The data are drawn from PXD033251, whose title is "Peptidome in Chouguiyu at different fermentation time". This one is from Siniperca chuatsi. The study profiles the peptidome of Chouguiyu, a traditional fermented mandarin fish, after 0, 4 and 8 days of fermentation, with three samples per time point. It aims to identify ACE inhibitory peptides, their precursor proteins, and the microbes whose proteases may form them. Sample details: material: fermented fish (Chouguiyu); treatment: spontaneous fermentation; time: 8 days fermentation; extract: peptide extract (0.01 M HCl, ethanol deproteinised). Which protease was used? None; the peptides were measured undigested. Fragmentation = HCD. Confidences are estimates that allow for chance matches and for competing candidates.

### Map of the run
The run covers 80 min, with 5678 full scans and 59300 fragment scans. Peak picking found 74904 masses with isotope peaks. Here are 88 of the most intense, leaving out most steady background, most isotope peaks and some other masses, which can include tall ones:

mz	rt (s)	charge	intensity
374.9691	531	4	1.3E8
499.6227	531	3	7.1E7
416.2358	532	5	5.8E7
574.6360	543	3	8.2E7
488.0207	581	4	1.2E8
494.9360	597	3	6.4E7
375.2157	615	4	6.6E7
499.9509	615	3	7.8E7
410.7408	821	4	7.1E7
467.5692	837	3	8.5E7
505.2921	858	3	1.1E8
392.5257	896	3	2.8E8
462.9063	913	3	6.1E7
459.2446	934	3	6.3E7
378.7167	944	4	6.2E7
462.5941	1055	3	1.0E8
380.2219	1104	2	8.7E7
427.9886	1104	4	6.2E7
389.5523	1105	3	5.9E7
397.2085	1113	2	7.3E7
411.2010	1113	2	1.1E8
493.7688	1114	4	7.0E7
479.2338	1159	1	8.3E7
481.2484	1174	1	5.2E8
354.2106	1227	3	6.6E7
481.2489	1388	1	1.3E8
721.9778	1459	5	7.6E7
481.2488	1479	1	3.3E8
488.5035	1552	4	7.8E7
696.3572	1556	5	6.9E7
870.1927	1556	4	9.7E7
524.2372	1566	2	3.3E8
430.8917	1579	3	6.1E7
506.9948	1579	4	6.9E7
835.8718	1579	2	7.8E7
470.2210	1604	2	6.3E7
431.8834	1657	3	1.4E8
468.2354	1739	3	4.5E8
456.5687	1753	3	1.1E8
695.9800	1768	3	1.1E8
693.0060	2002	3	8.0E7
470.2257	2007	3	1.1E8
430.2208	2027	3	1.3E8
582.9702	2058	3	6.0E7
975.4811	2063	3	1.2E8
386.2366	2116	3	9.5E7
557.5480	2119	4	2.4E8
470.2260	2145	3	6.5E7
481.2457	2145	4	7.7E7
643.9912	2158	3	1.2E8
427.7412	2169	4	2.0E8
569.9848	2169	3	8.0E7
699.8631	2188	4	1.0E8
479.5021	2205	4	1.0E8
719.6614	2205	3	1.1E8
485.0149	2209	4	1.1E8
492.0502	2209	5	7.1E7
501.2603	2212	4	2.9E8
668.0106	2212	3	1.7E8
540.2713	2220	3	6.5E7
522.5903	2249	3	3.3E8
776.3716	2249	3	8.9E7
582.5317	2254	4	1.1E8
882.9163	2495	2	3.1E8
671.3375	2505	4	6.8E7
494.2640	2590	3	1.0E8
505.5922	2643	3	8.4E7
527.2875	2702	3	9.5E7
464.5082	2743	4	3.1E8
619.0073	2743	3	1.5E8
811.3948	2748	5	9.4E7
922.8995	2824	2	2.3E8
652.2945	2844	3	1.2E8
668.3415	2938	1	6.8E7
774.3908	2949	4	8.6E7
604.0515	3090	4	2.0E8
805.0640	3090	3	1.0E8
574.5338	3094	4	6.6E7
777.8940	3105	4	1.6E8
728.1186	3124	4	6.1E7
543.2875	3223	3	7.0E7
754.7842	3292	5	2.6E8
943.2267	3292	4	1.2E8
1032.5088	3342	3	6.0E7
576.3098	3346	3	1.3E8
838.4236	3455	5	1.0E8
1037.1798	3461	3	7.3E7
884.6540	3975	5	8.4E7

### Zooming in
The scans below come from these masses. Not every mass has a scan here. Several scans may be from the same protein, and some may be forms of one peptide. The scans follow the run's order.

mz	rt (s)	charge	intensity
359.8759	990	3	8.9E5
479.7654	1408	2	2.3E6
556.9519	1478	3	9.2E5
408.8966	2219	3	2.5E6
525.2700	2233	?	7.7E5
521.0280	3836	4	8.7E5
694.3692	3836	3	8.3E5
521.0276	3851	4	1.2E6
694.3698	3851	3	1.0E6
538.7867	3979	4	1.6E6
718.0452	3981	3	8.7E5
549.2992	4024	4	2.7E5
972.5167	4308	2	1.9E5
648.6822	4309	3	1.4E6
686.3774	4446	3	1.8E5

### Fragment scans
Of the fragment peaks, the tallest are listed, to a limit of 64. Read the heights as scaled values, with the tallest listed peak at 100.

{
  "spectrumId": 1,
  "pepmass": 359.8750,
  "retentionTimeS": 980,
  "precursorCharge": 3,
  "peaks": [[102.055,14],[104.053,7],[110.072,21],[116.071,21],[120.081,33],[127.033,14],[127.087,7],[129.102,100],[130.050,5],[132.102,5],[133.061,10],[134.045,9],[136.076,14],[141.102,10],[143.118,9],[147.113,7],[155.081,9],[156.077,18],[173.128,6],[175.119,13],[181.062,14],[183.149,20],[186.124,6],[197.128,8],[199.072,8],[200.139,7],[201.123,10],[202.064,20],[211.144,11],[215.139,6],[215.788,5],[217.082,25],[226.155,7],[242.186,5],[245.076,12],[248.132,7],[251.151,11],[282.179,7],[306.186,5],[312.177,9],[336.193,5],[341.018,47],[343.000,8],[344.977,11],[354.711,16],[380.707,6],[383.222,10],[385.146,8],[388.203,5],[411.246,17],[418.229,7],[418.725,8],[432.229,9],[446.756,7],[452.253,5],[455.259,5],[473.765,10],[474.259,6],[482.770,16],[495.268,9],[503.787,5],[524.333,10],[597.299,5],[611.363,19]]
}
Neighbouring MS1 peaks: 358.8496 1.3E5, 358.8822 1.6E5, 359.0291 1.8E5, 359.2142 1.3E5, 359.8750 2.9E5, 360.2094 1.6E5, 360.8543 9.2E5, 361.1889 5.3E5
ID: APLAKVIHDN
Estimated confidence: 0.90
Competing matches: none
Protein: Glyceraldehyde-3-phosphate dehydrogenase (D7RF66, Siniperca chuatsi)
Fragment assignments: y1 = 133.06, y3 = 385.15, y5 = 597.30, y8(2+) = 455.26, y9(2+) = 503.79, y9(3+) = 336.19, b3 = 282.18, y9-17(2+) = 495.27, a2 = 141.10, immonium H = 110.07

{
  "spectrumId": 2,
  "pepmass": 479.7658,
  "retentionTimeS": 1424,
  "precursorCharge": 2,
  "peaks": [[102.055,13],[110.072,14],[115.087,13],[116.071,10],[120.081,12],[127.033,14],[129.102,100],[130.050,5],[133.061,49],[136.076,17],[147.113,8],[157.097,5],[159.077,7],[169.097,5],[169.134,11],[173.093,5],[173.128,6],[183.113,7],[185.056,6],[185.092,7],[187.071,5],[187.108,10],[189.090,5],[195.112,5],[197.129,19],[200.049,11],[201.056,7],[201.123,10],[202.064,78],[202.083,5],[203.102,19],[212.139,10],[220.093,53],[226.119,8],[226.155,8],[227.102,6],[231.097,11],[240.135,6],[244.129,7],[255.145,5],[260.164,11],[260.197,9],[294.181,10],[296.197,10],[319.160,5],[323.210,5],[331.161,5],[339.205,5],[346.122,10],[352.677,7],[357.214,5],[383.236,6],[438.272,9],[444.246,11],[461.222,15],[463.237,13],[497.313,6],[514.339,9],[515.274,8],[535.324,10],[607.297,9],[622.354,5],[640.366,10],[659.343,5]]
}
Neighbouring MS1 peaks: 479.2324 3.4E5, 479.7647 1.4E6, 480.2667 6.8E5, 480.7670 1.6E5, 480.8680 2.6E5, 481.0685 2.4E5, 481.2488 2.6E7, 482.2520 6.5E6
ID: DKSLPVVSN
Estimated confidence: 0.99
Competing matches: none
Protein: Glyceraldehyde-3-phosphate dehydrogenase (D7RF66, Siniperca chuatsi)
Fragment assignments: y1 = 133.06, y2 = 220.09, y3 = 319.16, b2 = 244.13, b3 = 331.16, b4 = 444.25, b6 = 640.37, y2-18 = 202.08, b2-18 = 226.12, b2-17 = 227.10, b6-18 = 622.35, PVV internal = 296.20

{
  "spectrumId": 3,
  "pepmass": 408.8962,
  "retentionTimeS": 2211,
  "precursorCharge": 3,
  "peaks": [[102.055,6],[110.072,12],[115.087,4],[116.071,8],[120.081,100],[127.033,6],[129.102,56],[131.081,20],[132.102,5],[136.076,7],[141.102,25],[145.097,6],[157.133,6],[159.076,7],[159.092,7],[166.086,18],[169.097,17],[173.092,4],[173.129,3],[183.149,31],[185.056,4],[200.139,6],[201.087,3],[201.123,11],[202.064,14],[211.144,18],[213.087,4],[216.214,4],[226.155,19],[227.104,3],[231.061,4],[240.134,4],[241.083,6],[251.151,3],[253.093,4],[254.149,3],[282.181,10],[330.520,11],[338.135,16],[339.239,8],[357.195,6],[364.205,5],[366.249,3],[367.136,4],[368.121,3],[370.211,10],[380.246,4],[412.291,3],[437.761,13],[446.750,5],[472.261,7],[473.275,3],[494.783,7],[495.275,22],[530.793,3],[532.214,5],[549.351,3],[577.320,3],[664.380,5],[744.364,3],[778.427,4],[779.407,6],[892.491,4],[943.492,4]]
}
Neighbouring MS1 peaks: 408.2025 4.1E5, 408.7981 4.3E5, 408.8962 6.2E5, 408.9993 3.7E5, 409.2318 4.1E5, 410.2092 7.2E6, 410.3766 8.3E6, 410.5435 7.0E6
Relative to scan 1, this peptide measures about 147.06 Da heavier. Shared peaks include scan 1's b3. Shifted by that mass, divided by the ion's charge: that scan's y3 to 532.21 (y4 here), y5 to 744.36 (y6 here), y9(2+) to 577.32 (y10(2+) here).
ID: APLAKVIHDNF
Estimated confidence: 0.99
Competing matches: none
Protein: Glyceraldehyde-3-phosphate dehydrogenase (D7RF66, Siniperca chuatsi)
Fragment assignments: y1 = 166.09, y4 = 532.21, y6 = 744.36, y8 = 943.49, y10(2+) = 577.32, b2 = 169.10, b3 = 282.18, b9(2+) = 473.28, a2 = 141.10, HDN internal = 367.14, LAKV internal = 412.29, immonium H = 110.07, immonium F = 120.08

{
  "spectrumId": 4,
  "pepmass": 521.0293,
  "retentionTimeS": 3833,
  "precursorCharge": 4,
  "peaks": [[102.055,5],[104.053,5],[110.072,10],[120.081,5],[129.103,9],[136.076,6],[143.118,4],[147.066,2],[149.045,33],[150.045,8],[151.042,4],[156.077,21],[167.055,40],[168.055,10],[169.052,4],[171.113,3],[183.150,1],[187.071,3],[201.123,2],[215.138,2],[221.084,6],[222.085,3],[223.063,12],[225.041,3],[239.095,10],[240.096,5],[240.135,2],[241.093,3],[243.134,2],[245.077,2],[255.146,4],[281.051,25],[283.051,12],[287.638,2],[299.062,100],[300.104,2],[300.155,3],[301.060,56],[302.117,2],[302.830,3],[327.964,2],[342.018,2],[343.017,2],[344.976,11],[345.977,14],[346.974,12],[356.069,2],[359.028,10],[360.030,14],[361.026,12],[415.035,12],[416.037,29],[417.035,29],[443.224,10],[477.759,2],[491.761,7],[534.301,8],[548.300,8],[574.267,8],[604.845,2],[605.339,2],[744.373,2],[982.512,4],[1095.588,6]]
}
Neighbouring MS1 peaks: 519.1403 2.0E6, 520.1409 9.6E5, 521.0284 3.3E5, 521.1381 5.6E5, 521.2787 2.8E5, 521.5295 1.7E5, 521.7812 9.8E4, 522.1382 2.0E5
ID: AKVIHDNFGIIEGLMSTVH
Estimated confidence: 0.90
Competing matches: none
Protein: Glyceraldehyde-3-phosphate dehydrogenase (D7RF66, Siniperca chuatsi)
Fragment assignments: y1 = 156.08, y2 = 255.15, y4 = 443.22, y5 = 574.27, y5(2+) = 287.64, y7 = 744.37, b9 = 982.51, b9(2+) = 491.76, b10 = 1095.59, b10(2+) = 548.30, b11(2+) = 604.85, immonium E = 102.06, immonium M = 104.05, immonium H = 110.07, immonium F = 120.08

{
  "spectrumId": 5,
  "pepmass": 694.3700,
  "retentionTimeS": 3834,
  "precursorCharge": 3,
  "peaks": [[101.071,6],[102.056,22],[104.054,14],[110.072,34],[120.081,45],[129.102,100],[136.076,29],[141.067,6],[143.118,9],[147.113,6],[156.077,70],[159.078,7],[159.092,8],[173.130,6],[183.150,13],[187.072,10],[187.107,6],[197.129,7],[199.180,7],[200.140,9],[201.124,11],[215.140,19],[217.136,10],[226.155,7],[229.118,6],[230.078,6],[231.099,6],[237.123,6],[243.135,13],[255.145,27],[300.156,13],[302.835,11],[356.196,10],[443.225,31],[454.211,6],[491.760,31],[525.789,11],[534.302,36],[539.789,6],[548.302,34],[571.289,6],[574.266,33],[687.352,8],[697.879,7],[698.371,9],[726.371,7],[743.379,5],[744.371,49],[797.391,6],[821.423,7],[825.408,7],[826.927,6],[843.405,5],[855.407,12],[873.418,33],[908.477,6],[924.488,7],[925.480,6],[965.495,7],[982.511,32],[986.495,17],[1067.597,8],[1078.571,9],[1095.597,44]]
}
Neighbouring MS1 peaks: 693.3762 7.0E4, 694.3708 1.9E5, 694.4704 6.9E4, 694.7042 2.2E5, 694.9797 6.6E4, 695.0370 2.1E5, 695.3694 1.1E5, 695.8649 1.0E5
Same neutral mass as scan 4, in a different charge state and at about the same time. Shared peaks include scan 4's b9(2+), b10, b10(2+), y1, y2, y4, y5 and y7.
ID: AKVIHDNFGIIEGLMSTVH
Estimated confidence: 0.98
Competing matches: none
Protein: Glyceraldehyde-3-phosphate dehydrogenase (D7RF66, Siniperca chuatsi)
Fragment assignments: y1 = 156.08, y2 = 255.15, y3 = 356.20, y4 = 443.23, y5 = 574.27, y6 = 687.35, y7 = 744.37, y8 = 873.42, y9 = 986.50, b2 = 200.14, b8 = 925.48, b9 = 982.51, b9(2+) = 491.76, b10 = 1095.60, b10(2+) = 548.30, b13(2+) = 697.88, y8-18 = 855.41, b9-17 = 965.50, b10-17 = 1078.57, b10-17(2+) = 539.79, a10 = 1067.60, EG-28 internal = 159.08, TV-28 internal = 173.13, EG internal = 187.07, TV internal = 201.12, IE-28 internal = 215.14, DN internal = 230.08, IE internal = 243.14, IEG internal = 300.16, immonium E = 102.06, immonium M = 104.05, immonium H = 110.07, immonium F = 120.08

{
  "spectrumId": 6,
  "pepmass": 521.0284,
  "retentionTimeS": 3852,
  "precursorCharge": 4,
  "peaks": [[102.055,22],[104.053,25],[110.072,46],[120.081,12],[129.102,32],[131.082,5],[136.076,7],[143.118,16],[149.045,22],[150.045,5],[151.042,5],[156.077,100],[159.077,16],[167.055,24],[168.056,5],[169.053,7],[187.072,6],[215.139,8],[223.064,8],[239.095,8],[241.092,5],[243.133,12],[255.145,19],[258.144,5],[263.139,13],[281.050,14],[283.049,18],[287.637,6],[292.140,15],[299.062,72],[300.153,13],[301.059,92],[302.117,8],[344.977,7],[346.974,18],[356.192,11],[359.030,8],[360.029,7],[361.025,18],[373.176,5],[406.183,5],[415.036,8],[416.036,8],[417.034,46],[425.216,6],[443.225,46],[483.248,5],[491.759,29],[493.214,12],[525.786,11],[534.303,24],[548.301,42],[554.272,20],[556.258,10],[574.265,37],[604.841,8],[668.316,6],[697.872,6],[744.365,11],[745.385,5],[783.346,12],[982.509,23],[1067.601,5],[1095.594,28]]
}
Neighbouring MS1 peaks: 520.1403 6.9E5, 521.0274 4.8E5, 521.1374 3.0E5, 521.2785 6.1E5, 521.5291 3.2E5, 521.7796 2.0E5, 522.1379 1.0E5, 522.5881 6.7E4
The same precursor as scan 4 and at about the same time. Shared peaks include scan 4's b10(2+), b11(2+), y1, y2, y4, y5, y5(2+) and y7.
ID: AKVIHDNFGIIEGLMSTVH
Estimated confidence: 0.98
Competing matches: none
Protein: Glyceraldehyde-3-phosphate dehydrogenase (D7RF66, Siniperca chuatsi)
Fragment assignments: y1 = 156.08, y2 = 255.15, y3 = 356.19, y4 = 443.23, y5 = 574.27, y5(2+) = 287.64, y7 = 744.37, b9 = 982.51, b9(2+) = 491.76, b10 = 1095.59, b10(2+) = 548.30, b11(2+) = 604.84, b13(2+) = 697.87, y4-18 = 425.22, y5-18 = 556.26, b9-17(2+) = 483.25, a10 = 1067.60, EG-28 internal = 159.08, EG internal = 187.07, IE-28 internal = 215.14, IE internal = 243.13, IEG internal = 300.15, immonium E = 102.06, immonium M = 104.05, immonium H = 110.07, immonium F = 120.08

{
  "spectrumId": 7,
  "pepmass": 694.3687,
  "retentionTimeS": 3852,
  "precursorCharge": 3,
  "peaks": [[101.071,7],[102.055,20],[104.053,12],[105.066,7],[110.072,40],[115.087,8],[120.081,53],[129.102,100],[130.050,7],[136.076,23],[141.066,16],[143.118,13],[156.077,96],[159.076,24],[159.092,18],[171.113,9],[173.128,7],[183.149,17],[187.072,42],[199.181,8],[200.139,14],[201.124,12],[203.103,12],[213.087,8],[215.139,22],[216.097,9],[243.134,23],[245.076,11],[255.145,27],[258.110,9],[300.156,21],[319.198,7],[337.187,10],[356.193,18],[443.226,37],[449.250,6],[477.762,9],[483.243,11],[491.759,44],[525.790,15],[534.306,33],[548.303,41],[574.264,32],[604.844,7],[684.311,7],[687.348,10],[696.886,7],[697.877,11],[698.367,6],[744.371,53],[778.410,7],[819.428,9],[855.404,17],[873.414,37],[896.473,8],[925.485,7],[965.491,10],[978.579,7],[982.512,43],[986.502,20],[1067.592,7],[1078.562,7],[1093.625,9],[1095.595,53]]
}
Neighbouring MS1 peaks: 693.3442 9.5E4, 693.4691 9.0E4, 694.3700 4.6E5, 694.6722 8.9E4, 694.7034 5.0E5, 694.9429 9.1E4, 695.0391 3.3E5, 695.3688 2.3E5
Same neutral mass as scan 6, in a different charge state and at about the same time. Shared peaks include that scan's b11(2+), b13(2+), y1, y2, y3, y4, y5 and y7.
ID: AKVIHDNFGIIEGLMSTVH
Estimated confidence: 0.98
Competing matches: none
Protein: Glyceraldehyde-3-phosphate dehydrogenase (D7RF66, Siniperca chuatsi)
Fragment assignments: y1 = 156.08, y2 = 255.15, y3 = 356.19, y4 = 443.23, y5 = 574.26, y6 = 687.35, y7 = 744.37, y8 = 873.41, y9 = 986.50, b2 = 200.14, b8 = 925.49, b9 = 982.51, b9(2+) = 491.76, b10 = 1095.60, b10(2+) = 548.30, b11(2+) = 604.84, b13(2+) = 697.88, y8-18 = 855.40, b9-17 = 965.49, b9-17(2+) = 483.24, b10-17 = 1078.56, GI-28 internal = 143.12, EG-28 internal = 159.08, GI internal = 171.11, TV-28 internal = 173.13, EG internal = 187.07, TV internal = 201.12, IE-28 internal = 215.14, IE internal = 243.13, IEG internal = 300.16, immonium E = 102.06, immonium M = 104.05, immonium H = 110.07, immonium F = 120.08

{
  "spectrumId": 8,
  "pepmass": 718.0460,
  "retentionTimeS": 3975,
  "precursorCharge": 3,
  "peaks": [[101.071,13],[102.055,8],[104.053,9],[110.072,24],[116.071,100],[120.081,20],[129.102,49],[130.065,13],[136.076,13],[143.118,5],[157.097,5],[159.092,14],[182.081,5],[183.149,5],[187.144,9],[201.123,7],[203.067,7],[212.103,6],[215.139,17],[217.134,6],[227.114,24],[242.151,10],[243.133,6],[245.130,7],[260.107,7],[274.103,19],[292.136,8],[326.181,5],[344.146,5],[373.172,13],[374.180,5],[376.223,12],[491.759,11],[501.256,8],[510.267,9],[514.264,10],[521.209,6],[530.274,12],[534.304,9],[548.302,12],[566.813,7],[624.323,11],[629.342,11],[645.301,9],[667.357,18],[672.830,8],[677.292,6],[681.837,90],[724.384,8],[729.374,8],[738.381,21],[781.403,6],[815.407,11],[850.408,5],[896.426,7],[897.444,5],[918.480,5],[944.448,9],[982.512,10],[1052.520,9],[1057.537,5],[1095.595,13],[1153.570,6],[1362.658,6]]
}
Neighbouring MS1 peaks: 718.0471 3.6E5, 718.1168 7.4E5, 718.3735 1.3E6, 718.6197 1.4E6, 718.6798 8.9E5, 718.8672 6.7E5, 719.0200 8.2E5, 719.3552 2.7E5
Against scan 5, this peptide measures about 71.03 Da heavier. The peaks in common include scan 5's b9, b9(2+), b10 and b10(2+). Shifted by that mass: that scan's y2 to 326.18 (y3 here), y4 to 514.26 (y5 here), y5 to 645.30 (y6 here), y7 to 815.41 (y8 here), y8 to 944.45 (y9 here).
ID: AKVIHDNFGIIEGLMSTVHA
Estimated confidence: 0.90
Competing matches: none
Protein: Glyceraldehyde-3-phosphate dehydrogenase (D7RF66, Siniperca chuatsi)
Fragment assignments: y2 = 227.11, y3 = 326.18, y5 = 514.26, y6 = 645.30, y8 = 815.41, y9 = 944.45, y10 = 1057.54, b9 = 982.51, b9(2+) = 491.76, b10 = 1095.60, b10(2+) = 548.30, immonium E = 102.06, immonium M = 104.05, immonium H = 110.07, immonium F = 120.08

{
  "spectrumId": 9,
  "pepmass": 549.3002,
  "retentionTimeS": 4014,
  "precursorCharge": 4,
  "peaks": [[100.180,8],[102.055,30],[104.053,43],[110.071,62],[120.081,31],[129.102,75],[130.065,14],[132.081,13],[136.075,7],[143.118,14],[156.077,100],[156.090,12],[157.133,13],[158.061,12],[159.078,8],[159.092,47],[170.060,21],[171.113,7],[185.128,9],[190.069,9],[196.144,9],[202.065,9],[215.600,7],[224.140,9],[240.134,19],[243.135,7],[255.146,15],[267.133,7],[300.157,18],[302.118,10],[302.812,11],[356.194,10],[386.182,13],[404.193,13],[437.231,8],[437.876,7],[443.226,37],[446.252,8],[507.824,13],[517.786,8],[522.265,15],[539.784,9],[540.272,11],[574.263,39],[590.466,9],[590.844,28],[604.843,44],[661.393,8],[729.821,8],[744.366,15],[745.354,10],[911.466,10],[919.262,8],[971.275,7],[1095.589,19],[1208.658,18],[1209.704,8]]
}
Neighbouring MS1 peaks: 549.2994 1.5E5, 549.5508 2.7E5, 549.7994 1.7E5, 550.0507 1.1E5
Relative to scan 5, the neutral mass is about 113.08 Da heavier. Shared peaks include scan 5's y1, y2, y3, y4, y5 and y7. Moved by the same mass, divided by the ion's charge: that scan's b9 to 1095.59 (b10 here), b10 to 1208.66 (b11 here), b10(2+) to 604.84 (b11(2+) here).
ID: LAKVIHDNFGIIEGLMSTVH
Estimated confidence: 0.99
Competing matches: none
Protein: Glyceraldehyde-3-phosphate dehydrogenase (D7RF66, Siniperca chuatsi)
Fragment assignments: y1 = 156.08, y2 = 255.15, y3 = 356.19, y4 = 443.23, y5 = 574.26, y7 = 744.37, b2 = 185.13, b8(2+) = 446.25, b10 = 1095.59, b11 = 1208.66, b11(2+) = 604.84, b12(2+) = 661.39, b10-17(2+) = 539.78, b17-17(2+) = 911.47, a2 = 157.13, GI-28 internal = 143.12, GI internal = 171.11, IE internal = 243.14, IEG internal = 300.16, immonium E = 102.06, immonium M = 104.05, immonium H = 110.07, immonium F = 120.08

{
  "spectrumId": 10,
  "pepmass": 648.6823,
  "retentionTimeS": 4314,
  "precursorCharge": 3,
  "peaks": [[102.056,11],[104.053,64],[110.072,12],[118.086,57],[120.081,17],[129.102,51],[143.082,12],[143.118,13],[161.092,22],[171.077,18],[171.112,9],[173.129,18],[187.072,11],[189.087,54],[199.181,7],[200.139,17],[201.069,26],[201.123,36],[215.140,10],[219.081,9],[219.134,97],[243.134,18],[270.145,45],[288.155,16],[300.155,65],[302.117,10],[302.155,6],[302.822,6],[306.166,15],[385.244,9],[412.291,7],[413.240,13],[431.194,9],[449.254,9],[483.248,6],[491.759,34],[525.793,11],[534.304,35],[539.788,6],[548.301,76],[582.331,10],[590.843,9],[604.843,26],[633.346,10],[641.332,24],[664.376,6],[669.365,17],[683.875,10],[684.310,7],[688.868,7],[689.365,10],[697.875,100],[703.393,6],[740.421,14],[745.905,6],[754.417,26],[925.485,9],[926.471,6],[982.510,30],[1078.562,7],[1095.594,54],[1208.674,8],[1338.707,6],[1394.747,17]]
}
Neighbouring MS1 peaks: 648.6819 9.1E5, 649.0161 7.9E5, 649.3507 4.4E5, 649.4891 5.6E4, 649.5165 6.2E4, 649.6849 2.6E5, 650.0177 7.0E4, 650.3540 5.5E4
Relative to scan 7, this peptide measures about 137.06 Da lighter. The peaks in common include scan 7's b2, b8, b9, b9(2+), b10, b10(2+), b11(2+) and b13(2+). Moved by the same mass: that scan's y2 to 118.09 (y1 here), y3 to 219.13 (y2 here), y4 to 306.17 (y3 here).
ID: AKVIHDNFGIIEGLMSTV
Estimated confidence: 0.99
Competing matches: none
Protein: Glyceraldehyde-3-phosphate dehydrogenase (D7RF66, Siniperca chuatsi)
Fragment assignments: y1 = 118.09, y2 = 219.13, y3 = 306.17, b2 = 200.14, b4 = 412.29, b6 = 664.38, b8 = 925.49, b9 = 982.51, b9(2+) = 491.76, b10 = 1095.59, b10(2+) = 548.30, b11 = 1208.67, b11(2+) = 604.84, b12(2+) = 669.37, b13 = 1394.75, b13(2+) = 697.88, b14(2+) = 754.42, y2-18 = 201.12, y3-18 = 288.16, b9-17(2+) = 483.25, b10-17 = 1078.56, b10-17(2+) = 539.79, b13-18(2+) = 688.87, b13-17(2+) = 689.37, b14-17(2+) = 745.91, GI-28 internal = 143.12, ST-28 internal = 161.09, ST-18 internal = 171.08, GI internal = 171.11, EG internal = 187.07, ST internal = 189.09, MS-18 internal = 201.07, IE-28 internal = 215.14, MS internal = 219.08, IE internal = 243.13, IEG internal = 300.16, GLM internal = 302.16, GIIE internal = 413.24, EGLM internal = 431.19, immonium E = 102.06, immonium M = 104.05, immonium H = 110.07, immonium F = 120.08

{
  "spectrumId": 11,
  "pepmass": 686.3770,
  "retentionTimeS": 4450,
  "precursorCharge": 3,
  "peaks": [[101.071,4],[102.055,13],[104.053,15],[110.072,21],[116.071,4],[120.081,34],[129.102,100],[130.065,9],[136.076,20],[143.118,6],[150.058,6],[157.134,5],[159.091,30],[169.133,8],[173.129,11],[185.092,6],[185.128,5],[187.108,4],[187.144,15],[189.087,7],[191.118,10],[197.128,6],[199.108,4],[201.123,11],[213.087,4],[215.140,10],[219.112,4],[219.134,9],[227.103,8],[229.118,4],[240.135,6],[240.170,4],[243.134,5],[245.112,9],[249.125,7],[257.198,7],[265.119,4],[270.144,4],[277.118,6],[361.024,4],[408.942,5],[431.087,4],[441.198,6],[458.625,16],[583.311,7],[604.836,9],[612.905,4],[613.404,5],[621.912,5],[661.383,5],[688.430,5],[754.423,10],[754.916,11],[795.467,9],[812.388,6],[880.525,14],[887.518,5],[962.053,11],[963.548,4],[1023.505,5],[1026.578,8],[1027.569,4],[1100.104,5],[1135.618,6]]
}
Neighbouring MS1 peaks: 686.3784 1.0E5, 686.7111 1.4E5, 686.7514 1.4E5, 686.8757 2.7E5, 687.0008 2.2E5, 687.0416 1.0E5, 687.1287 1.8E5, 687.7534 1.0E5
Against scan 10, this peptide measures about 113.08 Da heavier. The peaks in common include that scan's y2. Shifted by that mass, divided by the ion's charge: scan 10's b10(2+) to 604.84 (b11(2+) here), b11(2+) to 661.38 (b12(2+) here), b13(2+) to 754.42 (b14(2+) here).
ID: LAKVIHDNFGIIEGLMSTV
Estimated confidence: 0.85
Competing matches: none
Protein: Glyceraldehyde-3-phosphate dehydrogenase (D7RF66, Siniperca chuatsi)
Fragment assignments: y2 = 219.13, b2 = 185.13, b11(2+) = 604.84, b12(2+) = 661.38, b14(2+) = 754.42, y2-18 = 201.12, a2 = 157.13, immonium E = 102.06, immonium M = 104.05, immonium H = 110.07, immonium F = 120.08

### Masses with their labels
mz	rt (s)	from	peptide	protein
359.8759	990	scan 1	APLAKVIHDN	Glyceraldehyde-3-phosphate dehydrogenase (D7RF66)
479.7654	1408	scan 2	DKSLPVVSN	Glyceraldehyde-3-phosphate dehydrogenase (D7RF66)
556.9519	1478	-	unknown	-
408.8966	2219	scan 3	APLAKVIHDNF	Glyceraldehyde-3-phosphate dehydrogenase (D7RF66)
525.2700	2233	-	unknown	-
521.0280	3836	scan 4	AKVIHDNFGIIEGLMSTVH	Glyceraldehyde-3-phosphate dehydrogenase (D7RF66)
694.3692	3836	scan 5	AKVIHDNFGIIEGLMSTVH	Glyceraldehyde-3-phosphate dehydrogenase (D7RF66)
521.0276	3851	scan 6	AKVIHDNFGIIEGLMSTVH	Glyceraldehyde-3-phosphate dehydrogenase (D7RF66)
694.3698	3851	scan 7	AKVIHDNFGIIEGLMSTVH	Glyceraldehyde-3-phosphate dehydrogenase (D7RF66)
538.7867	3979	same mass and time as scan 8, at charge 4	AKVIHDNFGIIEGLMSTVHA	Glyceraldehyde-3-phosphate dehydrogenase (D7RF66)
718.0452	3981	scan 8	AKVIHDNFGIIEGLMSTVHA	Glyceraldehyde-3-phosphate dehydrogenase (D7RF66)
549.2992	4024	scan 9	LAKVIHDNFGIIEGLMSTVH	Glyceraldehyde-3-phosphate dehydrogenase (D7RF66)
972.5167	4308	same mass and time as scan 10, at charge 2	AKVIHDNFGIIEGLMSTV	Glyceraldehyde-3-phosphate dehydrogenase (D7RF66)
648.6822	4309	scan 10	AKVIHDNFGIIEGLMSTV	Glyceraldehyde-3-phosphate dehydrogenase (D7RF66)
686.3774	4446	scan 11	LAKVIHDNFGIIEGLMSTV	Glyceraldehyde-3-phosphate dehydrogenase (D7RF66)

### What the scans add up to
- Scans 1, 2, 3, 4, 5, 6, 7, 8, 9, 10 and 11: 8 peptides of Glyceraldehyde-3-phosphate dehydrogenase (D7RF66, Siniperca chuatsi). These scans cover residues 139-147 and 156-178 of its 333 residues.